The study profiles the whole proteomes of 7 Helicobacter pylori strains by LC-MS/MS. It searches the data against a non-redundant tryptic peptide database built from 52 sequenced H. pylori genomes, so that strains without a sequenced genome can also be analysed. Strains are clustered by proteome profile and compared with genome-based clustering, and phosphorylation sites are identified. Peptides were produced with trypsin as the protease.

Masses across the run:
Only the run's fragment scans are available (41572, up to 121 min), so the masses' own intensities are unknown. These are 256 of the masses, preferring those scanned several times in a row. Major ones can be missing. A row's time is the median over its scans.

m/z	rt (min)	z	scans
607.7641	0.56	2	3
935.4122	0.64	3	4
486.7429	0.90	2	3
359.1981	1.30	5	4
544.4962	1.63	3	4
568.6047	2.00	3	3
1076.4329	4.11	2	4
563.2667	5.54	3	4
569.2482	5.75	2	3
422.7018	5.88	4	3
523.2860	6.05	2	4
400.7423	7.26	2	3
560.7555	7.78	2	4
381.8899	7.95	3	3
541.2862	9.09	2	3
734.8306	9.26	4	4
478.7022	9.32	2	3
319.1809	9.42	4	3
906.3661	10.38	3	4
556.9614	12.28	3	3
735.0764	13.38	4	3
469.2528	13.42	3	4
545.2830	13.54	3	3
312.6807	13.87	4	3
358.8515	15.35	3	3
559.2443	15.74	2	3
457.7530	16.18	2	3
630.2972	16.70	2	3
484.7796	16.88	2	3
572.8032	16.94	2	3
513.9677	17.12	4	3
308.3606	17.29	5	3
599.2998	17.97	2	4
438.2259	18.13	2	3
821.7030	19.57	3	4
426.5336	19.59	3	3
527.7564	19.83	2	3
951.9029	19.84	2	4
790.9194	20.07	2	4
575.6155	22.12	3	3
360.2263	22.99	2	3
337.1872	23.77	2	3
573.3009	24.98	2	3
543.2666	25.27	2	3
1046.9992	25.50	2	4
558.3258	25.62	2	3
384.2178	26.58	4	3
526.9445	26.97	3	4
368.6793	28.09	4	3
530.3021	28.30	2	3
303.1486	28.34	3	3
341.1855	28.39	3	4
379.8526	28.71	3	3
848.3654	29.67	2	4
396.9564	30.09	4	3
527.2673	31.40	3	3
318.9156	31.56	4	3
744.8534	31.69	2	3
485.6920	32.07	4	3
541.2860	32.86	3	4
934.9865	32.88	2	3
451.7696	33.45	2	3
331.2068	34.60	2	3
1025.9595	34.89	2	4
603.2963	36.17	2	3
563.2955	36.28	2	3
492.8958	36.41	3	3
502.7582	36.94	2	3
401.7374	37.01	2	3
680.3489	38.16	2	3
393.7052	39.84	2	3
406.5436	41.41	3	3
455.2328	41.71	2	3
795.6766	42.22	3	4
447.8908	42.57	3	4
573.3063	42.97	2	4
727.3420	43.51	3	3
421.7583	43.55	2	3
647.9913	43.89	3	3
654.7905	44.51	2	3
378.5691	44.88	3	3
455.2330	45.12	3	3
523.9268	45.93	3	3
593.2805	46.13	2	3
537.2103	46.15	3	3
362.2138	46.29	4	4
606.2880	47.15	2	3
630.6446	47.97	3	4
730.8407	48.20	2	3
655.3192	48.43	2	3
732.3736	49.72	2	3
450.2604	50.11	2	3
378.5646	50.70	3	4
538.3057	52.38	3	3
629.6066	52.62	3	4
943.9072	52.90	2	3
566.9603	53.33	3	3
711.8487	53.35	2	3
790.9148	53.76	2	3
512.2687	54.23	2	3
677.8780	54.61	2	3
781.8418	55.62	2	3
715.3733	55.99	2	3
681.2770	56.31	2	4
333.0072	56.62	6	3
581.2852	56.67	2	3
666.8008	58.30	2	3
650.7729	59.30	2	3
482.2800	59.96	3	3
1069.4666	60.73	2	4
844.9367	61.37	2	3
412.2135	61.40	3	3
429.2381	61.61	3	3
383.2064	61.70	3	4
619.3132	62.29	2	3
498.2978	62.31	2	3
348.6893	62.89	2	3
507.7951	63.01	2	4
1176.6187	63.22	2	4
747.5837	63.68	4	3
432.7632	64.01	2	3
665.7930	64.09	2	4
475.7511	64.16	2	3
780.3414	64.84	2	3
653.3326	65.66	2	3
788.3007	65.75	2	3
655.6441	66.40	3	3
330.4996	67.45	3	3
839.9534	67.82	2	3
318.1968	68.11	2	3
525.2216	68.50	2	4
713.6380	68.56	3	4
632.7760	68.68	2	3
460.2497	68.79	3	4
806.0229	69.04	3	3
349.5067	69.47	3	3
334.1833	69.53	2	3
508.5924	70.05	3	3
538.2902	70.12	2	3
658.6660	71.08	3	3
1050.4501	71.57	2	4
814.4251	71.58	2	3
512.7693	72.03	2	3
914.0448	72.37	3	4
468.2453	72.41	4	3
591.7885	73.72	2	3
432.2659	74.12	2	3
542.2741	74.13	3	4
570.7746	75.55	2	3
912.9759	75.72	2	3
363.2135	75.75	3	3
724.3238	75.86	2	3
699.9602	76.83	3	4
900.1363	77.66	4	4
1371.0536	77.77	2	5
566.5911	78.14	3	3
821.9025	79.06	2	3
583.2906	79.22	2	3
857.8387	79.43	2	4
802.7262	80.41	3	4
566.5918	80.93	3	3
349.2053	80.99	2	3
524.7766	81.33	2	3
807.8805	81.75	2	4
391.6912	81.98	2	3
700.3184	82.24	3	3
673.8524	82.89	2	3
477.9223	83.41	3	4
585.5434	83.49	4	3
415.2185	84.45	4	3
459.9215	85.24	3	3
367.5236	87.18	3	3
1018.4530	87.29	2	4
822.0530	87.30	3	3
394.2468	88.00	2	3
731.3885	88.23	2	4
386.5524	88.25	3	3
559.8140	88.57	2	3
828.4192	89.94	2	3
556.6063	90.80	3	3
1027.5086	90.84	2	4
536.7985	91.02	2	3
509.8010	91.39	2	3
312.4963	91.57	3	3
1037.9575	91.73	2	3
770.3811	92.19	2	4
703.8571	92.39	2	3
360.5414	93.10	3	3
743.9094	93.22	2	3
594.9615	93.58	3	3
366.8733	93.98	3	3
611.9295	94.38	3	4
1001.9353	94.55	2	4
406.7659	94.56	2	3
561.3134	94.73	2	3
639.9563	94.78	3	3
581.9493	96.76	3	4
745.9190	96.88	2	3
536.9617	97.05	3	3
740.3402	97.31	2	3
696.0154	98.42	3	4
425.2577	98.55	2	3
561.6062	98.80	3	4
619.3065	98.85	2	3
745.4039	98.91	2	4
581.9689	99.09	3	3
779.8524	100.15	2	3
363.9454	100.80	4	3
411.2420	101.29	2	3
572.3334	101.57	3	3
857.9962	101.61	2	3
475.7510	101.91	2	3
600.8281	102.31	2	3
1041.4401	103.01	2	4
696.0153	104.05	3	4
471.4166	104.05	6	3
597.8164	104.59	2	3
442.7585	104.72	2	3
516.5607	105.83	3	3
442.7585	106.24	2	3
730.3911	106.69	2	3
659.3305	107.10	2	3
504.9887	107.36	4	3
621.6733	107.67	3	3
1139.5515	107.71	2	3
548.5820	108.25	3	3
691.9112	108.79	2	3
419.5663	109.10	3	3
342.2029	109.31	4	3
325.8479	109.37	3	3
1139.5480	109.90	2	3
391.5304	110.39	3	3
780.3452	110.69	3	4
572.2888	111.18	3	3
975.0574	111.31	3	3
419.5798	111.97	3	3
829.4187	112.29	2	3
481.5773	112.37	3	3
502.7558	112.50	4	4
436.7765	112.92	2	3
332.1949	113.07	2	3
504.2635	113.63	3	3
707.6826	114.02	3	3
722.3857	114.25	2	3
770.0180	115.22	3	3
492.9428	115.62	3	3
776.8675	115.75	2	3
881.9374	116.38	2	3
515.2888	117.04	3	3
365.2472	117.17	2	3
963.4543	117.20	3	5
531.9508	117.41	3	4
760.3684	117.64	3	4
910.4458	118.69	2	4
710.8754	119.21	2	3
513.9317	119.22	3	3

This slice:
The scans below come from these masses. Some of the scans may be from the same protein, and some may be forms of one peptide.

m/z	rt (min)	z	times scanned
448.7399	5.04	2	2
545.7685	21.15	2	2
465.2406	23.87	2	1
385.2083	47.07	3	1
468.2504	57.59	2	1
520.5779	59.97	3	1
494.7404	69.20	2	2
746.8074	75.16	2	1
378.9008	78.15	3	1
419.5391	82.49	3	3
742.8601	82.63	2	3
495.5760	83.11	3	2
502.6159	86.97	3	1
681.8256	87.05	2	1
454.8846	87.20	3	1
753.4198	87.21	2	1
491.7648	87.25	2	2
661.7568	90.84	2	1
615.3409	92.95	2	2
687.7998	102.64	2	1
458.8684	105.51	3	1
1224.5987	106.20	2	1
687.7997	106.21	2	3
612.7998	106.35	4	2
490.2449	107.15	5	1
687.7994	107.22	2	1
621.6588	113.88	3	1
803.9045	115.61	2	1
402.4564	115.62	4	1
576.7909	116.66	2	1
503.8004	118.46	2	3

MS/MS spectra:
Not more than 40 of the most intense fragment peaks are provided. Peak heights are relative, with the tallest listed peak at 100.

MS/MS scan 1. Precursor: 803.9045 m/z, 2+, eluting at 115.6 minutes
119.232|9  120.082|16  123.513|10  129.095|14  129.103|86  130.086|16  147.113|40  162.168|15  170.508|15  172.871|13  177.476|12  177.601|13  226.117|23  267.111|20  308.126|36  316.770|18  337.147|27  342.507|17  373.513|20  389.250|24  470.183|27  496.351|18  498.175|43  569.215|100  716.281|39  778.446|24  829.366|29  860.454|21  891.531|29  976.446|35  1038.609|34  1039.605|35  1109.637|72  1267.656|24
Explained peaks: 147.11 = y1 +K, 389.25 = y3 +NK, 778.45 = y6 +FLE, 891.53 = y7 +L, 1038.61 = y8 +F, 1109.64 = y9 +A, 498.18 = b4, 569.22 = b5 +A, 716.28 = b6 +F, 829.37 = b7 +L, 976.45 = b8 +F, 129.10 = y1-H2O, 130.09 = y1-NH3, 470.18 = a4, 267.11 = internal-EH, 120.08 = F immonium, 1039.61 = y8 isotope
ID: AC[+57.0215]EHAFLFLENKK
Confidence: 99%
Source protein: Demethylmenaquinone methyltransferase (menG, A0A6F8EWJ3)

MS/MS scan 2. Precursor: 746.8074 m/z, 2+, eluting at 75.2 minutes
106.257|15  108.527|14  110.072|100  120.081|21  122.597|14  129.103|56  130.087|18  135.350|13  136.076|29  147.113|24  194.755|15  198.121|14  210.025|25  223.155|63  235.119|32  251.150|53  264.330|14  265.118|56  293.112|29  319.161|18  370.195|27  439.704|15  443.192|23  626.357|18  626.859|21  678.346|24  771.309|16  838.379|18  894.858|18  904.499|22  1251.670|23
Explained peaks: no assignments
ID: not identified

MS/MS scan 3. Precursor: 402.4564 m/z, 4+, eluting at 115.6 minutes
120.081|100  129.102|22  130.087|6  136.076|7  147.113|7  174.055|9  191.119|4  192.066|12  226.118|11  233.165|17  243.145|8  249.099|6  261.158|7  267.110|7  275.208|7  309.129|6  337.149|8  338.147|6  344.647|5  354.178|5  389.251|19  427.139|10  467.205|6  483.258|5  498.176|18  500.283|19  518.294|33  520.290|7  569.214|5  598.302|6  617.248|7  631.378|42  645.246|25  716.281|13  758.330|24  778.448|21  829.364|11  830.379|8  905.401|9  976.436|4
Same neutral mass as scan 1, in a different charge state and at about the same time. Shared peaks include that scan's b4, b5, b6, b7, b8, y1, y3 and y6.
Explained peaks: 147.11 = y1 +K, 275.21 = y2 +K, 389.25 = y3 +N, 518.29 = y4 +E, 631.38 = y5 +L, 778.45 = y6 +F, 498.18 = b4, 569.21 = b5 +A, 716.28 = b6 +F, 829.36 = b7 +L, 976.44 = b8 +F, 129.10 = y1-H2O, 130.09 = y1-NH3, 500.28 = y4-H2O, 233.17 = internal-FL-CO, 243.15 = internal-NK, 249.10 = internal-EH-H2O, 261.16 = internal-FL, 267.11 = internal-EH, 338.15 = internal-EHA, 427.14 = internal-C[+57.0215]EH, 120.08 = F immonium
ID: AC[+57.0215]EHAFLFLENKK
Confidence: 99%
Source protein: Demethylmenaquinone methyltransferase (menG, A0A6F8EWJ3)

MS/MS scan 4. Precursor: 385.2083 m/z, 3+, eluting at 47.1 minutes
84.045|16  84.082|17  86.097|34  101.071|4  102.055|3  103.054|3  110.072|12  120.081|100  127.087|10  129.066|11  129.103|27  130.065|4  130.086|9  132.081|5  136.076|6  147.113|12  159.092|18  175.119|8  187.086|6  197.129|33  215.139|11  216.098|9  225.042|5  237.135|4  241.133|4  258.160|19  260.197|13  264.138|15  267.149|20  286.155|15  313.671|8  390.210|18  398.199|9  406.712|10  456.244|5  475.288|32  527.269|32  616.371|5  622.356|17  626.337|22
Explained peaks: 175.12 = y1 +R, 390.21 = y3 +SQ, 527.27 = y4 +H, 264.14 = y4^2+, 626.34 = y5 +V, 313.67 = y5^2+, 406.71 = y6^2+ +W, 456.24 = y7^2+ +V, 398.20 = y6-NH3^2+, 102.06 = a1, 215.14 = a2, 84.05 = E-H2O immonium, 86.10 = L/I immonium, 101.07 = Q immonium, 110.07 = H immonium, 159.09 = W immonium
ID: EIVWVHSQR
Confidence: 99%
Source protein: Uroporphyrinogen-III synthase (BB468_04370, A0AB36S3R2)

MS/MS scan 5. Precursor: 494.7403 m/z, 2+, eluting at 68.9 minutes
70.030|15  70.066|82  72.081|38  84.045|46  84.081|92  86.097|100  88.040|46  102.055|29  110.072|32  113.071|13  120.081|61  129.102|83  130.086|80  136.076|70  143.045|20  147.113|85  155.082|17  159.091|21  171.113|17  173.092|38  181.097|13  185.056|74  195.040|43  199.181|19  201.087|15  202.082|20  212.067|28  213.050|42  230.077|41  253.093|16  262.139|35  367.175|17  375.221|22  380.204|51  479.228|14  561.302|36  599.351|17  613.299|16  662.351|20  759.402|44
Explained peaks: 147.11 = y1 +K, 262.14 = y2 +D, 375.22 = y3 +L, 561.30 = y4 +W, 662.35 = y5 +T, 759.40 = y6 +P, 380.20 = y6^2+, 230.08 = b2 +DN, 129.10 = y1-H2O, 130.09 = y1-NH3, 212.07 = b2-H2O, 213.05 = b2-NH3, 88.04 = a1, 202.08 = a2, 613.30 = internal-PTWLD, 70.07 = P immonium, 84.08 = K-NH3 immonium, 86.10 = L/I immonium, 159.09 = W immonium
ID: DNPTWLDK
Confidence: 99%
Source protein: Demethylmenaquinone methyltransferase (menG, A0A6F8EWJ3)

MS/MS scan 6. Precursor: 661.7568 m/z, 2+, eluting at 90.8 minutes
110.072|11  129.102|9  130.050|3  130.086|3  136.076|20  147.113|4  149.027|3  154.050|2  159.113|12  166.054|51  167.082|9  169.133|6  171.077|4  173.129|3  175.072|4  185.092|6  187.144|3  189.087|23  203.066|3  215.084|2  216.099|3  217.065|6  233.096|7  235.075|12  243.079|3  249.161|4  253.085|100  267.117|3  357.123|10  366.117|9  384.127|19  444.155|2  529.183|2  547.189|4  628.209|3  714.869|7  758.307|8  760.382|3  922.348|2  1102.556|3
Explained peaks: 166.05 = y1 +M[+15.9949], 253.09 = y2 +S, 384.13 = y3 +M, 547.19 = y4 +Y, 189.09 = y2-CH4SO, 235.08 = y2-H2O, 366.12 = y3-H2O, 529.18 = y4-H2O, 243.08 = b2-H2O, 357.12 = b3-H2O, 444.16 = b4-H2O, 758.31 = b7-H2O, 922.35 = b8-NH3, 233.10 = a2, 175.07 = internal-SS, 136.08 = Y immonium
ID: EMNSSNLYMSM[+15.9949]
Confidence: 90%
Source protein: Bacterial non-heme ferritin (ftnA, P52093)

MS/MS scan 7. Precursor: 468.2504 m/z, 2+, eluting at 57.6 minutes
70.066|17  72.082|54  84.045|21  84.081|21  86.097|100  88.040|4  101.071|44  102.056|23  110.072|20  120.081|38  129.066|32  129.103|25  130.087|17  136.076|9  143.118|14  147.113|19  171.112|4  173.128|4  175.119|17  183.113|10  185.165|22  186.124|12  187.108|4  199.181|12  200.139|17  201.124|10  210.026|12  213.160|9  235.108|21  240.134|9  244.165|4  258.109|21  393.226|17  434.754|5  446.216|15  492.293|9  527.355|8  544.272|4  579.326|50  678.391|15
Explained peaks: 175.12 = y1 +R, 393.23 = y3 +FA, 492.29 = y4 +V, 579.33 = y5 +S, 678.39 = y6 +V, 129.07 = b2 +GA, 258.11 = b3 +E, 101.07 = a2, 72.08 = V immonium, 84.05 = E-H2O immonium, 102.06 = E immonium, 120.08 = F immonium
ID: GAEVSVFAR
Confidence: 99%
Source protein: Alcohol dehydrogenase (BIZ48_05780, A0A1Q9J8M6)

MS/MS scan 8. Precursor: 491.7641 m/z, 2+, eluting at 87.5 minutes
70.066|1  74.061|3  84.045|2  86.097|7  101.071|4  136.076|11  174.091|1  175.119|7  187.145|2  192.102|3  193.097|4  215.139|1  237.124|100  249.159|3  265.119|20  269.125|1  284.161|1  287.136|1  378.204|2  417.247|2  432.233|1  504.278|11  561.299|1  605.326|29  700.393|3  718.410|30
Explained peaks: 175.12 = y1 +R, 417.25 = y3 +LE, 504.28 = y4 +S, 605.33 = y5 +T, 718.41 = y6 +L, 265.12 = b2 +TY, 378.20 = b3 +L, 287.14 = y2-NH3, 432.23 = y7-H2O^2+, 74.06 = a1, 237.12 = a2, 187.15 = internal-LT-CO, 215.14 = internal-LT, 84.05 = E-H2O immonium, 86.10 = L/I immonium, 136.08 = Y immonium
ID: TYLTSLER
Confidence: 99%
Source protein: Cag pathogenicity island protein (HP0526, Q75XQ3)

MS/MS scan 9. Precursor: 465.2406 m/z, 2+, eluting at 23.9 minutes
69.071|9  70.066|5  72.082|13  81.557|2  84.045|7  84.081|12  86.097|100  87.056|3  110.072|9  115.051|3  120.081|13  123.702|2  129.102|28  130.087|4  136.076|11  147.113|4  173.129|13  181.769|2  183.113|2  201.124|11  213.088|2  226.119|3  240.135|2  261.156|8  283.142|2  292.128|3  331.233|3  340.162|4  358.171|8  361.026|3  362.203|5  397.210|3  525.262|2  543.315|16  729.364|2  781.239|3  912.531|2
Explained peaks: 147.11 = y1 +K, 261.16 = y2 +N, 362.20 = y3 +T, 525.26 = y4 +Y, 729.36 = y6 +GF, 201.12 = b2 +IS, 129.10 = y1-H2O, 130.09 = y1-NH3, 183.11 = b2-H2O, 240.14 = b3-H2O, 173.13 = a2, 292.13 = internal-SGF, 84.08 = K-NH3 immonium, 86.10 = L/I immonium, 87.06 = N immonium, 120.08 = F immonium, 136.08 = Y immonium
ID: ISGFYTNK
Confidence: 99%
Source protein: Demethylmenaquinone methyltransferase (menG, A0A6F8EWJ3)

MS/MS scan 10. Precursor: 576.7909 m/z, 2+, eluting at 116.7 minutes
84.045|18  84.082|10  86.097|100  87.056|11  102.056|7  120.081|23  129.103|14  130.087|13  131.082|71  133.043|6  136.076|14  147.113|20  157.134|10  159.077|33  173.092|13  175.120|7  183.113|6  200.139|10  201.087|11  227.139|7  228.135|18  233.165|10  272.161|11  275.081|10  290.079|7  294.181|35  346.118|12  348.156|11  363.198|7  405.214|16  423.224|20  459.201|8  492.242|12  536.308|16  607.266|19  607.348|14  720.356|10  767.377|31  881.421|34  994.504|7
Explained peaks: 147.11 = y1 +K, 294.18 = y2 +F, 423.22 = y3 +E, 536.31 = y4 +I, 607.35 = y5 +A, 767.38 = y6 +C[+57.0215], 881.42 = y7 +N, 994.50 = y8 +L, 159.08 = b2 +SA, 272.16 = b3 +L, 129.10 = y1-H2O, 130.09 = y1-NH3, 405.21 = y3-H2O, 131.08 = a2, 200.14 = internal-LN-CO, 228.14 = internal-LN, 275.08 = internal-NC[+57.0215], 346.12 = internal-NC[+57.0215]A, 459.20 = internal-ALNC[+57.0215], 84.05 = E-H2O immonium, 84.08 = K-NH3 immonium, 86.10 = L/I immonium, 87.06 = N immonium, 102.06 = E immonium, 120.08 = F immonium, 133.04 = C(cam) immonium
ID: SALNC[+57.0215]AIEFK
Confidence: 99%
Source protein: Demethylmenaquinone methyltransferase (menG, A0A6F8EWJ3)

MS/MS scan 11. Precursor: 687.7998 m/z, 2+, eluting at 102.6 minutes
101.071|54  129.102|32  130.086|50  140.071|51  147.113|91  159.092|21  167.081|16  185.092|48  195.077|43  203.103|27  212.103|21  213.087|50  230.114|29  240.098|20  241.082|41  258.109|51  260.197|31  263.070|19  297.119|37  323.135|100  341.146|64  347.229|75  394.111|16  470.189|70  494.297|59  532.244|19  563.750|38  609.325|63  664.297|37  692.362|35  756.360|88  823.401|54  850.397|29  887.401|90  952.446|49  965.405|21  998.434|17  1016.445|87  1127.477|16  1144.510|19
Explained peaks: 147.11 = y1 +K, 260.20 = y2 +I, 347.23 = y3 +S, 494.30 = y4 +F, 609.33 = y5 +D, 756.36 = y6 +M[+15.9949], 887.40 = y7 +M, 1016.45 = y8 +E, 1144.51 = y9 +Q, 129.10 = y1-H2O, 130.09 = y1-NH3, 692.36 = y6-CH4SO, 823.40 = y7-CH4SO, 952.45 = y8-CH4SO, 998.43 = y8-H2O, 1127.48 = y9-NH3, 563.75 = y9-H2O^2+, 213.09 = b2-H2O, 341.15 = b3-H2O, 470.19 = b4-H2O, 203.10 = a2, 212.10 = internal-TQ-H2O, 230.11 = internal-TQ, 240.10 = internal-QE-H2O, 258.11 = internal-QE, 263.07 = internal-M[+15.9949]D, 394.11 = internal-MM[+15.9949]D, 101.07 = Q immonium
ID: ETQEMM[+15.9949]DFSIK
Confidence: 98%
Source protein: Alcohol dehydrogenase (BIZ48_05780, A0A1Q9J8M6)

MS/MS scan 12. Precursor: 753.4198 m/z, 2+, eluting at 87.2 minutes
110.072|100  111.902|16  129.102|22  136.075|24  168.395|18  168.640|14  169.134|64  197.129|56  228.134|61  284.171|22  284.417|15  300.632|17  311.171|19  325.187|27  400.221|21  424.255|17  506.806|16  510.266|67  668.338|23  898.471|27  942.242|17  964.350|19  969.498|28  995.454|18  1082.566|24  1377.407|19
Explained peaks: 284.17 = y2 +HK, 510.27 = y4 +PE, 668.34 = y6 +SA, 969.50 = y9 +TSI, 197.13 = b2 +VP, 424.26 = b4 +VQ, 129.10 = y1-H2O, 169.13 = a2, 228.13 = internal-VQ, 325.19 = internal-PVQ, 110.07 = H immonium
ID: VPVQLTSISAPEHK
Confidence: 90%
Source protein: Bacterial non-heme ferritin (ftnA, P52093)

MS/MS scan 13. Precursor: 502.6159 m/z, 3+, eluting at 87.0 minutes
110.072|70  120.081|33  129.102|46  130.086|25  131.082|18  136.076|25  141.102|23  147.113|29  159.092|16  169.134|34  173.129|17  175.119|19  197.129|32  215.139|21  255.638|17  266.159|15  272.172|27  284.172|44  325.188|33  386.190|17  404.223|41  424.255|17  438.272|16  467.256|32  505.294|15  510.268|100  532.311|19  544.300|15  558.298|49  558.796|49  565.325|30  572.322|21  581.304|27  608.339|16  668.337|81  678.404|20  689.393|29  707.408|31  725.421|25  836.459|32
The same neutral mass as scan 12, at another charge and at about the same time. Recurring here: scan 12's b2, b4, y2, y4 and y6.
Explained peaks: 147.11 = y1 +K, 284.17 = y2 +H, 510.27 = y4 +PE, 255.64 = y4^2+, 581.30 = y5 +A, 668.34 = y6 +S, 197.13 = b2 +VP, 424.26 = b4 +VQ, 725.42 = b7 +LTS, 129.10 = y1-H2O, 130.09 = y1-NH3, 266.16 = y2-H2O, 707.41 = b7-H2O, 169.13 = a2, 215.14 = internal-LT, 325.19 = internal-PVQ, 438.27 = internal-PVQL, 110.07 = H immonium
ID: VPVQLTSISAPEHK
Confidence: 99%
Source protein: Bacterial non-heme ferritin (ftnA, P52093)

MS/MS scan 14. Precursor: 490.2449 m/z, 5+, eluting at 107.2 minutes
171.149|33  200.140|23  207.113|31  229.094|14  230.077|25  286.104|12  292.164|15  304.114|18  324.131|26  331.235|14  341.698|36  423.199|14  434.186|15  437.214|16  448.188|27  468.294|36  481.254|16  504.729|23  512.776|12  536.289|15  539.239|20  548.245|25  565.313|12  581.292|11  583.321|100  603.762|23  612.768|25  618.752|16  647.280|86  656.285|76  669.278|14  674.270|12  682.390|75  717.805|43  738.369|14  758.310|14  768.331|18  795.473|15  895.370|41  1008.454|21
Explained peaks: 331.24 = y3 +AIK, 468.29 = y4 +H, 583.32 = y5 +D, 292.16 = y5^2+, 682.39 = y6 +V, 341.70 = y6^2+, 795.47 = y7 +I, 738.37 = y19^3+, 758.31 = b6, 895.37 = b7 +H, 448.19 = b7^2+, 1008.45 = b8 +I, 504.73 = b8^2+, 548.25 = b9^2+ +S, 612.77 = b10^2+ +E, 656.29 = b11^2+ +S, 565.31 = y5-H2O, 539.24 = b9-H2O^2+, 603.76 = b10-H2O^2+, 647.28 = b11-H2O^2+, 207.11 = a2, 229.09 = internal-NN, 286.10 = internal-SES-H2O, 304.11 = internal-SES, 324.13 = internal-DHA, 423.20 = internal-VDHA, 437.21 = internal-DHAI
ID: AYEHEQHISESINNIVDHAIK
Confidence: 99%
Source protein: Bacterial non-heme ferritin (ftnA, P52093)

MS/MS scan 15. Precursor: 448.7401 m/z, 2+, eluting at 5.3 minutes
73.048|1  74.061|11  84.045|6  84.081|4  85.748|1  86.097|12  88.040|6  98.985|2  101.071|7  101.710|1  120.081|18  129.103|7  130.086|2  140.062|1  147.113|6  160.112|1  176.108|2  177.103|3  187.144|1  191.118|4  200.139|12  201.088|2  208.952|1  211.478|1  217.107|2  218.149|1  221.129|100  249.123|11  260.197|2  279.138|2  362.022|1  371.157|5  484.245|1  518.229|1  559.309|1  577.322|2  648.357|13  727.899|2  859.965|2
Explained peaks: 147.11 = y1 +K, 260.20 = y2 +I, 577.32 = y5 +EST, 648.36 = y6 +A, 249.12 = b2 +TF, 129.10 = y1-H2O, 130.09 = y1-NH3, 559.31 = y5-H2O, 518.23 = b5-H2O, 74.06 = a1, 221.13 = a2, 201.09 = internal-AE, 84.05 = E-H2O immonium, 84.08 = K-NH3 immonium, 86.10 = L/I immonium, 120.08 = F immonium
ID: TFAESTIK
Confidence: 95%
Source protein: Cag pathogenicity island protein (HP0526, Q75XQ3)

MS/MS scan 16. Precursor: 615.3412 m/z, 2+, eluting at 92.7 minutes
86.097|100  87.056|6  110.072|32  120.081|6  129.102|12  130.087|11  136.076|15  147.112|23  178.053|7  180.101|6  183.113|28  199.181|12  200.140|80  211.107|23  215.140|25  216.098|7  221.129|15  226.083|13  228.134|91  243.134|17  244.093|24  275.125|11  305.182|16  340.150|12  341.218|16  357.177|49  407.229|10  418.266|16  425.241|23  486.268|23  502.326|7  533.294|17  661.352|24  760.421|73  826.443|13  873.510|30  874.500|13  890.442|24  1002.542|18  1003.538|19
Explained peaks: 147.11 = y1 +K, 305.18 = y3 +GT, 418.27 = y4 +I, 533.29 = y5 +D, 661.35 = y6 +Q, 760.42 = y7 +V, 873.51 = y8 +I, 1002.54 = y9 +E, 228.13 = b2 +LN, 357.18 = b3 +E, 129.10 = y1-H2O, 130.09 = y1-NH3, 211.11 = b2-NH3, 340.15 = b3-NH3, 200.14 = a2, 215.14 = internal-EI-CO, 216.10 = internal-NE-CO, 226.08 = internal-NE-H2O, 243.13 = internal-EI, 244.09 = internal-NE, 341.22 = internal-IVQ, 86.10 = L/I immonium, 87.06 = N immonium, 1003.54 = y9 isotope
ID: LNEIVQDIGTK
Confidence: 99%
Source protein: Cag pathogenicity island protein (HP0526, Q75XQ3)

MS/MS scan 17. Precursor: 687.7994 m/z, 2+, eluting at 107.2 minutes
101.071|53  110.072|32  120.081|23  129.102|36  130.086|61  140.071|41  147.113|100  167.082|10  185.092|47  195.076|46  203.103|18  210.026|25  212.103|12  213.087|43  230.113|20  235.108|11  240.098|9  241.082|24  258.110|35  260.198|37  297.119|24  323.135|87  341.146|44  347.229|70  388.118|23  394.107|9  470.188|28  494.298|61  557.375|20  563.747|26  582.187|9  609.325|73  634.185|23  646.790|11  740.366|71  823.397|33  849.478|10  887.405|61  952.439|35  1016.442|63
The same precursor as scan 11, but 5 min later. A modification may sit on another residue here, which would move the fragments between the two sites. Shared peaks include that scan's y1, y2, y3, y4, y5, y7 and y8.
Explained peaks: 147.11 = y1 +K, 260.20 = y2 +I, 347.23 = y3 +S, 494.30 = y4 +F, 609.33 = y5 +D, 740.37 = y6 +M, 887.41 = y7 +M[+15.9949], 1016.44 = y8 +E, 129.10 = y1-H2O, 130.09 = y1-NH3, 952.44 = y8-CH4SO, 563.75 = y9-H2O^2+, 213.09 = b2-H2O, 341.15 = b3-H2O, 470.19 = b4-H2O, 203.10 = a2, 212.10 = internal-TQ-H2O, 230.11 = internal-TQ, 235.11 = internal-FS, 240.10 = internal-QE-H2O, 258.11 = internal-QE, 101.07 = Q immonium, 120.08 = F immonium
ID: ETQEM[+15.9949]MDFSIK
Confidence: 95%
Source protein: Alcohol dehydrogenase (BIZ48_05780, A0A1Q9J8M6)

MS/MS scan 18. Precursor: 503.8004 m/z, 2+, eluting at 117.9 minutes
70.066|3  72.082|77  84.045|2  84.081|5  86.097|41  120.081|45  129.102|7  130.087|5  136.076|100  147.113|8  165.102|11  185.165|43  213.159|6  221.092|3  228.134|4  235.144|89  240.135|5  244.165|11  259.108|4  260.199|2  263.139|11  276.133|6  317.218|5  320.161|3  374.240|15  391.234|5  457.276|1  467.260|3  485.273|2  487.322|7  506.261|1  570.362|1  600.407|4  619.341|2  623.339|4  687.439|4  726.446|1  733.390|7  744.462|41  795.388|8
Explained peaks: 147.11 = y1 +K, 260.20 = y2 +I, 317.22 = y3 +G, 374.24 = y4 +G, 487.32 = y5 +I, 244.17 = y5^2+, 600.41 = y6 +L, 687.44 = y7 +S, 744.46 = y8 +G, 263.14 = b2 +VY, 320.16 = b3 +G, 129.10 = y1-H2O, 130.09 = y1-NH3, 726.45 = y8-H2O, 235.14 = a2, 221.09 = internal-YG, 228.13 = internal-IGG, 72.08 = V immonium, 84.08 = K-NH3 immonium, 86.10 = L/I immonium, 136.08 = Y immonium
ID: VYGSLIGGIK
Confidence: 99%
Source protein: Alcohol dehydrogenase (BIZ48_05780, A0A1Q9J8M6)
Probable second peptide in the scan: FQNLDFPK (2+), giving 276.13 = b2, 391.23 = y3, 506.26 = y4, 619.34 = y5, 733.39 = y6

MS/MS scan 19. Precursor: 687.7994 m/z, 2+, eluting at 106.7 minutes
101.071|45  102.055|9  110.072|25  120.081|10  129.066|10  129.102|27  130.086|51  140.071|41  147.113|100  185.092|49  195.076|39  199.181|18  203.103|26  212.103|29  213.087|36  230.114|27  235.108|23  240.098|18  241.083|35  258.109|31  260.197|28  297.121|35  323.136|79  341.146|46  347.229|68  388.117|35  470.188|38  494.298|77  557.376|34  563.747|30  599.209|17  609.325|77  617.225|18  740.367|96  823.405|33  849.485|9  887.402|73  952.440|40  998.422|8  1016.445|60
The same precursor as scan 17. Recurring here: that scan's y1, y2, y3, y4, y5, y6, y7 and y8.
Explained peaks: 147.11 = y1 +K, 260.20 = y2 +I, 347.23 = y3 +S, 494.30 = y4 +F, 609.33 = y5 +D, 740.37 = y6 +M, 887.40 = y7 +M[+15.9949], 1016.45 = y8 +E, 129.10 = y1-H2O, 130.09 = y1-NH3, 823.41 = y7-CH4SO, 952.44 = y8-CH4SO, 563.75 = y9-H2O^2+, 213.09 = b2-H2O, 341.15 = b3-H2O, 470.19 = b4-H2O, 617.23 = b5-H2O, 102.06 = a1, 203.10 = a2, 212.10 = internal-TQ-H2O, 230.11 = internal-TQ, 235.11 = internal-FS, 240.10 = internal-QE-H2O, 258.11 = internal-QE, 101.07 = Q immonium, 120.08 = F immonium
ID: ETQEM[+15.9949]MDFSIK
Confidence: 98%
Source protein: Alcohol dehydrogenase (BIZ48_05780, A0A1Q9J8M6)

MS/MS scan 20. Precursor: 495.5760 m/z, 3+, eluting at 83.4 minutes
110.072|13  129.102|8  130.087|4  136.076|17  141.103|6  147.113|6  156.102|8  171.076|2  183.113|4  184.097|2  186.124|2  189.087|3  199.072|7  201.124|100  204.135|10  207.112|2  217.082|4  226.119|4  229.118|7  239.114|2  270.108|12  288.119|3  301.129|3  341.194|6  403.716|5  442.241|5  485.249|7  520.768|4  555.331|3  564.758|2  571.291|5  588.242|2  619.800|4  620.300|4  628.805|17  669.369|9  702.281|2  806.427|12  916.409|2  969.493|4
Explained peaks: 147.11 = y1 +K, 204.14 = y2 +G, 341.19 = y3 +H, 442.24 = y4 +T, 555.33 = y5 +L, 669.37 = y6 +N, 806.43 = y7 +H, 403.72 = y7^2+, 969.49 = y8 +Y, 485.25 = y8^2+, 520.77 = y9^2+ +A, 571.29 = y10^2+ +T, 628.81 = y11^2+ +D, 229.12 = b2 +DI, 129.10 = y1-H2O, 130.09 = y1-NH3, 186.12 = y2-H2O, 619.80 = y11-H2O^2+, 201.12 = a2, 189.09 = internal-DT-CO, 199.07 = internal-DT-H2O, 217.08 = internal-DT, 239.11 = internal-TH, 270.11 = internal-DTA-H2O, 288.12 = internal-DTA, 301.13 = internal-YH, 110.07 = H immonium, 136.08 = Y immonium, 620.30 = y11-H2O^2+ isotope
ID: DIDTAYHNLTHGK
Confidence: 99%
Source protein: Alcohol dehydrogenase (BIZ48_05780, A0A1Q9J8M6)

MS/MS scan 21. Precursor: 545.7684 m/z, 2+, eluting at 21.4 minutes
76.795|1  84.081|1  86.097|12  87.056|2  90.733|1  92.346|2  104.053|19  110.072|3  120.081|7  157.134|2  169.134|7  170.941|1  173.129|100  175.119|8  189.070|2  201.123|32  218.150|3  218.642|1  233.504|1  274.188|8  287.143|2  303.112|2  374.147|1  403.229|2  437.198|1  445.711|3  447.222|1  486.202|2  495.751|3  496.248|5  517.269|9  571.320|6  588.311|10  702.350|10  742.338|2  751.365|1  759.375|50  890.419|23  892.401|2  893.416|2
Explained peaks: 175.12 = y1 +R, 274.19 = y2 +V, 403.23 = y3 +E, 517.27 = y4 +N, 588.31 = y5 +A, 702.35 = y6 +N, 759.38 = y7 +G, 890.42 = y8 +M, 445.71 = y8^2+, 201.12 = b2 +SL, 437.20 = y8-NH3^2+, 486.20 = b5-NH3, 173.13 = a2, 189.07 = internal-MG, 303.11 = internal-MGN, 374.15 = internal-MGNA, 86.10 = L/I immonium, 87.06 = N immonium, 104.05 = M immonium
ID: SLMGNANEVR
Confidence: 99%
Source protein: Cag pathogenicity island protein (HP0526, Q75XQ3)

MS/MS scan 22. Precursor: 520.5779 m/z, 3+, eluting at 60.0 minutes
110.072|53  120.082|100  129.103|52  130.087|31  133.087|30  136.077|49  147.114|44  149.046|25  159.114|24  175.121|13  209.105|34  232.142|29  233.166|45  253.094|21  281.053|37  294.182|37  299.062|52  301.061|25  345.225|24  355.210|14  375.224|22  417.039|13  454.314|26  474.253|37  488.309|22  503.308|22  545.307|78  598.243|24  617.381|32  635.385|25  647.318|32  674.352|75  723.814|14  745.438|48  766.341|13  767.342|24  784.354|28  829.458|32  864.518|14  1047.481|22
Explained peaks: 147.11 = y1 +K, 355.21 = y3 +HA, 647.32 = y5 +YE, 1047.48 = y9, 723.81 = y12^2+ +FDH, 784.35 = b7, 129.10 = y1-H2O, 130.09 = y1-NH3, 766.34 = b7-H2O, 233.17 = a2, 110.07 = H immonium, 120.08 = F immonium, 136.08 = Y immonium
ID: LFDHAAEEYEHAK
Confidence: 99%
Source protein: Bacterial non-heme ferritin (ftnA, P52093)

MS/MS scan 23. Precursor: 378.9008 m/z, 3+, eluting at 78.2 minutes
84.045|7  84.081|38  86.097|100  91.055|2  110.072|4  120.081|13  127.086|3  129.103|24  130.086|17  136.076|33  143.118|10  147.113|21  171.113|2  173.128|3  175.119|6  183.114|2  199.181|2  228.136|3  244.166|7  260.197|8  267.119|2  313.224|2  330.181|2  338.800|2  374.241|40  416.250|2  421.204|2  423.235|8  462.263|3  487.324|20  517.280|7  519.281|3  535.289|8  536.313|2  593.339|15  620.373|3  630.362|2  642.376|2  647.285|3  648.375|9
Relative to scan 18, this peptide measures about 128.09 Da heavier. The peaks in common include that scan's y1, y2, y4, y5 and y5^2+.
Explained peaks: 147.11 = y1 +K, 260.20 = y2 +I, 374.24 = y4 +GG, 487.32 = y5 +I, 244.17 = y5^2+, 535.29 = b5, 648.38 = b6 +L, 129.10 = y1-H2O, 130.09 = y1-NH3, 517.28 = b5-H2O, 630.36 = b6-H2O, 143.12 = internal-IG-CO, 171.11 = internal-IG, 228.14 = internal-IGG, 84.08 = K-NH3 immonium, 86.10 = L/I immonium, 136.08 = Y immonium
ID: KVYGSLIGGIK
Confidence: 99%
Source protein: Alcohol dehydrogenase (BIZ48_05780, A0A1Q9J8M6)

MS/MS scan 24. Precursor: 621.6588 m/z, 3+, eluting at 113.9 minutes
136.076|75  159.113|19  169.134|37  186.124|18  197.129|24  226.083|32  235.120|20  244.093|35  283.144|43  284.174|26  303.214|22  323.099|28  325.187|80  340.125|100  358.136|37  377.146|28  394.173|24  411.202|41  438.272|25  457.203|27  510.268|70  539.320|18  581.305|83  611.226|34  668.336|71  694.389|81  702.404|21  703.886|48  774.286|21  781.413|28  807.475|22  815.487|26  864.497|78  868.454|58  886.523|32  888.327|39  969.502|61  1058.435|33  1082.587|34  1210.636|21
Relative to scan 13, this peptide measures about 357.13 Da heavier. Recurring here: that scan's y2, y4, y5 and y6.
Explained peaks: 284.17 = y2 +HK, 510.27 = y4 +PE, 581.31 = y5 +A, 668.34 = y6 +S, 868.45 = y8 +SI, 969.50 = y9 +T, 1082.59 = y10 +L, 1210.64 = y11 +Q, 703.89 = y13^2+ +PV, 244.09 = b2 +EN, 358.14 = b3 +N, 457.20 = b4 +V, 226.08 = b2-H2O, 340.13 = b3-H2O, 169.13 = internal-VP-CO, 197.13 = internal-VP, 325.19 = internal-PVQ, 438.27 = internal-PVQL, 539.32 = internal-PVQLT
ID: ENNVPVQLTSISAPEHK
Confidence: 99%
Source protein: Bacterial non-heme ferritin (ftnA, P52093)

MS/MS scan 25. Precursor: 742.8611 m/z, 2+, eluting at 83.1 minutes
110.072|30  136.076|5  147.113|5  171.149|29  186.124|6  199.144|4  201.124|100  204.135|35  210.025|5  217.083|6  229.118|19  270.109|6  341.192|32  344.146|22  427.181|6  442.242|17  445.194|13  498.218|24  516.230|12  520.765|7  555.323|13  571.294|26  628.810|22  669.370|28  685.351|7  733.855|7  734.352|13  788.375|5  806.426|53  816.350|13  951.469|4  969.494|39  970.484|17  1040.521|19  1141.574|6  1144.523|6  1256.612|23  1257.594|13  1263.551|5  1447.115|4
Same neutral mass as scan 20, at another charge and at about the same time. Recurring here: scan 20's y4, y5, y6, y7, y8, y9^2+, y10^2+ and y11^2+.
Explained peaks: 147.11 = y1 +K, 204.14 = y2 +G, 341.19 = y3 +H, 442.24 = y4 +T, 555.32 = y5 +L, 669.37 = y6 +N, 806.43 = y7 +H, 969.49 = y8 +Y, 1040.52 = y9 +A, 520.77 = y9^2+, 1141.57 = y10 +T, 571.29 = y10^2+, 1256.61 = y11 +D, 628.81 = y11^2+, 685.35 = y12^2+ +I, 229.12 = b2 +DI, 344.15 = b3 +D, 445.19 = b4 +T, 516.23 = b5 +A, 816.35 = b7 +YH, 1144.52 = b10 +NLT, 186.12 = y2-H2O, 951.47 = y8-H2O, 427.18 = b4-H2O, 498.22 = b5-H2O, 1263.55 = b11-H2O, 201.12 = a2, 733.86 = precursor-H2O^2+, 734.35 = precursor-NH3^2+, 217.08 = internal-DT, 110.07 = H immonium, 136.08 = Y immonium
ID: DIDTAYHNLTHGK
Confidence: 99%
Source protein: Alcohol dehydrogenase (BIZ48_05780, A0A1Q9J8M6)

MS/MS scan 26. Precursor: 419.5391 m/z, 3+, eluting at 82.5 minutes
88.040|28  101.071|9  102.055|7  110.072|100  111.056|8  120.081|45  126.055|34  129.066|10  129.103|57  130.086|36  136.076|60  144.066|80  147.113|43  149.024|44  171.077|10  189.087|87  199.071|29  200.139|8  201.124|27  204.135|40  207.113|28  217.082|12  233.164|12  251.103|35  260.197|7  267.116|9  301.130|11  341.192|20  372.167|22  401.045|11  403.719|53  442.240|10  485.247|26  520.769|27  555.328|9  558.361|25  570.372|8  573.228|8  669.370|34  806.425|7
Against scan 20, the neutral mass is about 228.11 Da lighter. The peaks in common include that scan's y3, y4, y5, y6, y7, y7^2+, y8^2+ and y9^2+.
Explained peaks: 147.11 = y1 +K, 204.14 = y2 +G, 341.19 = y3 +H, 442.24 = y4 +T, 555.33 = y5 +L, 669.37 = y6 +N, 806.43 = y7 +H, 403.72 = y7^2+, 485.25 = y8^2+ +Y, 520.77 = y9^2+ +A, 217.08 = b2 +DT, 129.10 = y1-H2O, 130.09 = y1-NH3, 199.07 = b2-H2O, 88.04 = a1, 189.09 = a2, 301.13 = internal-YH, 372.17 = internal-AYH, 110.07 = H immonium, 136.08 = Y immonium
ID: DTAYHNLTHGK
Confidence: 99%
Source protein: Alcohol dehydrogenase (BIZ48_05780, A0A1Q9J8M6)

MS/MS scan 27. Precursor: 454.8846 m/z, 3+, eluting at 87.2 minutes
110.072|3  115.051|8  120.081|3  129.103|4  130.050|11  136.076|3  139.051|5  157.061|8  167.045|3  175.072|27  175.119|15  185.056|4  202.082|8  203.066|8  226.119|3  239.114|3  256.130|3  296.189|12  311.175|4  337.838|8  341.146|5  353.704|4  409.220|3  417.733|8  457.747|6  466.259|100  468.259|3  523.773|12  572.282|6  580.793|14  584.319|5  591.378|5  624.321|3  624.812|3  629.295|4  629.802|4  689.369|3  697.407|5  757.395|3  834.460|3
Explained peaks: 175.12 = y1 +R, 591.38 = y4 +FLR, 296.19 = y4^2+, 353.70 = y5^2+ +D, 834.46 = y6 +Q, 417.73 = y6^2+, 466.26 = y7^2+ +P, 523.77 = y8^2+ +D, 580.79 = y9^2+ +N, 203.07 = b2 +DS, 689.37 = y5-NH3, 409.22 = y6-NH3^2+, 457.75 = y7-NH3^2+, 572.28 = y9-NH3^2+, 185.06 = b2-H2O, 175.07 = a2, 202.08 = internal-SN, 226.12 = internal-PQ, 341.15 = internal-DPQ, 757.40 = internal-PQDFLR, 120.08 = F immonium
ID: DSNDPQDFLRR
Confidence: 99%
Source protein: Cag pathogenicity island protein (HP0526, Q75XQ3)

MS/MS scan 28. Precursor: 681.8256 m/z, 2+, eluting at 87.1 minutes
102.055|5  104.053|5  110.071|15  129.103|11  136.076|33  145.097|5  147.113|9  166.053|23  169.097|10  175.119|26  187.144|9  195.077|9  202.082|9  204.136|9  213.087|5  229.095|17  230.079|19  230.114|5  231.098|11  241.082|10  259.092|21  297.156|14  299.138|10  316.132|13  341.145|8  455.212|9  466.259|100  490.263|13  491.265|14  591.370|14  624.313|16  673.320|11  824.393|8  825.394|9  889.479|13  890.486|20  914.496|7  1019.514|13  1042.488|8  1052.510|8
Same neutral mass as scan 27, in a different charge state and at about the same time. Recurring here: that scan's y1, y4 and y7^2+.
Explained peaks: 175.12 = y1 +R, 591.37 = y4 +FLR, 466.26 = y7^2+ +PQD, 624.31 = y10^2+ +SND, 914.50 = y7-NH3, 673.32 = precursor-NH3^2+, 341.15 = internal-DPQ
ID: DSNDPQDFLRR
Confidence: 90%
Source protein: Cag pathogenicity island protein (HP0526, Q75XQ3)

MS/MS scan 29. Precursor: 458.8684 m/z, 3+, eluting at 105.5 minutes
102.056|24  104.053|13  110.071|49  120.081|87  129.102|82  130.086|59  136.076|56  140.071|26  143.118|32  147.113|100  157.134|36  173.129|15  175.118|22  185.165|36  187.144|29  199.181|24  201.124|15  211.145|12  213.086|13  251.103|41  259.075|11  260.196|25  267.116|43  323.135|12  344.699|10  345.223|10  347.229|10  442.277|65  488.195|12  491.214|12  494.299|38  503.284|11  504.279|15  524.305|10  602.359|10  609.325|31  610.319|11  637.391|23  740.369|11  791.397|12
Same neutral mass as scan 17, in a different charge state, but 2 min earlier. The peaks in common include that scan's y1, y2, y3, y4, y5 and y6.
Explained peaks: 147.11 = y1 +K, 260.20 = y2 +I, 347.23 = y3 +S, 494.30 = y4 +F, 609.33 = y5 +D, 740.37 = y6 +M, 488.20 = b4, 129.10 = y1-H2O, 130.09 = y1-NH3, 213.09 = b2-H2O, 102.06 = a1, 104.05 = M immonium, 120.08 = F immonium
ID: ETQEM[+15.9949]MDFSIK
Confidence: 80%
Runners-up: ETQEMM[+15.9949]DFSIK (15%)
Source protein: Alcohol dehydrogenase (BIZ48_05780, A0A1Q9J8M6)

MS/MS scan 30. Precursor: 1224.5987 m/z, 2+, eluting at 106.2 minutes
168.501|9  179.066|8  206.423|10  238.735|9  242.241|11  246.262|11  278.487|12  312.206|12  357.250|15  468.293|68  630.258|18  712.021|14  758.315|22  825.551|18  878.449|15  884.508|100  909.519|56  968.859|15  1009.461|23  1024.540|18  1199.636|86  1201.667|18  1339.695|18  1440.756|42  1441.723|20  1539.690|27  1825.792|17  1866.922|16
Explained peaks: 468.29 = y4, 909.52 = y8, 1024.54 = y9 +N[+0.9840], 1440.76 = y13, 630.26 = b5, 758.32 = b6 +Q, 1539.69 = b13
ID: AYEHEQHISESIN[+0.9840]NIVDHAIK
Confidence: 90%
Source protein: Bacterial non-heme ferritin (ftnA, P52093)

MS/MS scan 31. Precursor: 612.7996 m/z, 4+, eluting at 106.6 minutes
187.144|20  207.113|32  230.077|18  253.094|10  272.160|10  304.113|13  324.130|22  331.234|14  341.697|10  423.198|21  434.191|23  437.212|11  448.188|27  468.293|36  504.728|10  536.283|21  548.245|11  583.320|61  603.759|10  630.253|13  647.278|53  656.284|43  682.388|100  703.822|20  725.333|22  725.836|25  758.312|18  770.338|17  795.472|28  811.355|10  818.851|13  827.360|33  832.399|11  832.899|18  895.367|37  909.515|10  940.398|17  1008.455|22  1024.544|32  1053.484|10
The same neutral mass as scan 30, at another charge and at about the same time. The peaks in common include scan 30's b5, b6, y4, y8 and y9.
Explained peaks: 331.23 = y3 +AIK, 468.29 = y4 +H, 583.32 = y5 +D, 682.39 = y6 +V, 341.70 = y6^2+, 795.47 = y7 +I, 909.52 = y8 +N, 1024.54 = y9 +N[+0.9840], 630.25 = b5, 758.31 = b6 +Q, 895.37 = b7 +H, 448.19 = b7^2+, 1008.46 = b8 +I, 504.73 = b8^2+, 548.25 = b9^2+ +S, 656.28 = b11^2+ +ES, 770.34 = b13^2+ +IN[+0.9840], 827.36 = b14^2+ +N, 603.76 = b10-H2O^2+, 647.28 = b11-H2O^2+, 703.82 = b12-H2O^2+, 818.85 = b14-NH3^2+, 207.11 = a2, 230.08 = internal-N[+0.9840]N, 253.09 = internal-DH, 304.11 = internal-SES, 324.13 = internal-DHA, 423.20 = internal-VDHA, 437.21 = internal-DHAI
ID: AYEHEQHISESIN[+0.9840]NIVDHAIK
Confidence: 98%
Source protein: Bacterial non-heme ferritin (ftnA, P52093)

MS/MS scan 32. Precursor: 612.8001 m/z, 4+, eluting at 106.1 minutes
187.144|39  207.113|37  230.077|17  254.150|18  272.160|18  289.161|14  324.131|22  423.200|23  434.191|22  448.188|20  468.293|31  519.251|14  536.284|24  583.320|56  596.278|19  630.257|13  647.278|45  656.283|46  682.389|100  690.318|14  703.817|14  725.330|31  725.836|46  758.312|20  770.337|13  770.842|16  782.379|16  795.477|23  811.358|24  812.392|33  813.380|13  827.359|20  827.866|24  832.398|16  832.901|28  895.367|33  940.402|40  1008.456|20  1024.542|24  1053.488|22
Same precursor as scan 31. Recurring here: that scan's b11^2+, b13^2+, b14^2+, y4, y5, y6, y7 and y9.
Explained peaks: 468.29 = y4, 583.32 = y5 +D, 682.39 = y6 +V, 795.48 = y7 +I, 1024.54 = y9 +N[+0.9840]N, 630.26 = b5, 758.31 = b6 +Q, 895.37 = b7 +H, 448.19 = b7^2+, 1008.46 = b8 +I, 656.28 = b11^2+ +SES, 770.34 = b13^2+ +IN[+0.9840], 827.36 = b14^2+ +N, 647.28 = b11-H2O^2+, 703.82 = b12-H2O^2+, 207.11 = a2, 230.08 = internal-N[+0.9840]N, 324.13 = internal-DHA, 423.20 = internal-VDHA, 770.84 = b13^2+ isotope, 827.87 = b14^2+ isotope
ID: AYEHEQHISESIN[+0.9840]NIVDHAIK
Confidence: 70%
Runners-up: AYEHEQHISESINN[+0.9840]IVDHAIK (25%)
Source protein: Bacterial non-heme ferritin (ftnA, P52093)

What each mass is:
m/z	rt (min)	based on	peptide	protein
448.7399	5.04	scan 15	TFAESTIK	Cag pathogenicity island protein (Q75XQ3)
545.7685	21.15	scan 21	SLMGNANEVR	Cag pathogenicity island protein (Q75XQ3)
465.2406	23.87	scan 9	ISGFYTNK	menG
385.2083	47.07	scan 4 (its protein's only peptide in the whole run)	EIVWVHSQR	Uroporphyrinogen-III synthase (A0AB36S3R2) (rests on one peptide)
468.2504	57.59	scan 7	GAEVSVFAR	Alcohol dehydrogenase (A0A1Q9J8M6)
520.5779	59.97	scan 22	LFDHAAEEYEHAK	ftnA
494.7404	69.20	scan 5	DNPTWLDK	menG
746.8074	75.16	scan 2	unknown	-
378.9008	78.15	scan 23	KVYGSLIGGIK	Alcohol dehydrogenase (A0A1Q9J8M6)
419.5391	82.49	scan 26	DTAYHNLTHGK	Alcohol dehydrogenase (A0A1Q9J8M6)
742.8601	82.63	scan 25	DIDTAYHNLTHGK	Alcohol dehydrogenase (A0A1Q9J8M6)
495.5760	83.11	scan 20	DIDTAYHNLTHGK	Alcohol dehydrogenase (A0A1Q9J8M6)
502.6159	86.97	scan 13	VPVQLTSISAPEHK	ftnA
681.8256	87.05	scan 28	DSNDPQDFLRR	Cag pathogenicity island protein (Q75XQ3)
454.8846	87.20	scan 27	DSNDPQDFLRR	Cag pathogenicity island protein (Q75XQ3)
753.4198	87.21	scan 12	VPVQLTSISAPEHK	ftnA
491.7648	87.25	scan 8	TYLTSLER	Cag pathogenicity island protein (Q75XQ3)
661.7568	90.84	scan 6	EMNSSNLYMSM[+15.9949]	ftnA
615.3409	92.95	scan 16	LNEIVQDIGTK	Cag pathogenicity island protein (Q75XQ3)
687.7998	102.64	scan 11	ETQEMM[+15.9949]DFSIK	Alcohol dehydrogenase (A0A1Q9J8M6)
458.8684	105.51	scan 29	ETQEM[+15.9949]MDFSIK (site uncertain)	Alcohol dehydrogenase (A0A1Q9J8M6)
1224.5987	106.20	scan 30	AYEHEQHISESIN[+0.9840]NIVDHAIK	ftnA
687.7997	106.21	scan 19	ETQEM[+15.9949]MDFSIK	Alcohol dehydrogenase (A0A1Q9J8M6)
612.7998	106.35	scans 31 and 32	AYEHEQHISESIN[+0.9840]NIVDHAIK	ftnA
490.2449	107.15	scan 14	AYEHEQHISESINNIVDHAIK	ftnA
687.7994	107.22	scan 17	ETQEM[+15.9949]MDFSIK	Alcohol dehydrogenase (A0A1Q9J8M6)
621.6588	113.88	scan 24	ENNVPVQLTSISAPEHK	ftnA
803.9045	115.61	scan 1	AC[+57.0215]EHAFLFLENKK	menG
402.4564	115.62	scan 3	AC[+57.0215]EHAFLFLENKK	menG
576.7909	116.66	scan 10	SALNC[+57.0215]AIEFK	menG
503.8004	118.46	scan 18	VYGSLIGGIK	Alcohol dehydrogenase (A0A1Q9J8M6)

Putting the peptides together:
- Scans 1, 3, 5, 9 and 10: 4 peptides of Demethylmenaquinone methyltransferase (menG, A0A6F8EWJ3). These scans cover residues 42-54, 75-84 and 169-184 of its 246 residues.
- Scans 6, 12, 13, 14, 22, 24, 30, 31 and 32: 5 peptides of Bacterial non-heme ferritin (ftnA, P52093). These scans cover residues 17-27, 43-55, 63-79 and 90-110 of its 167 residues.
- Scans 7, 11, 17, 18, 19, 20, 23, 25, 26 and 29: 6 peptides of Alcohol dehydrogenase (BIZ48_05780, A0A1Q9J8M6). These scans cover residues 200-208, 287-308 and 322-334 of its 348 residues.
- Scans 8, 15, 16, 21, 27 and 28: 5 peptides of Cag pathogenicity island protein (HP0526, Q75XQ3). These scans cover residues 19-28, 41-51, 89-96, 161-171 and 180-187 of its 199 residues.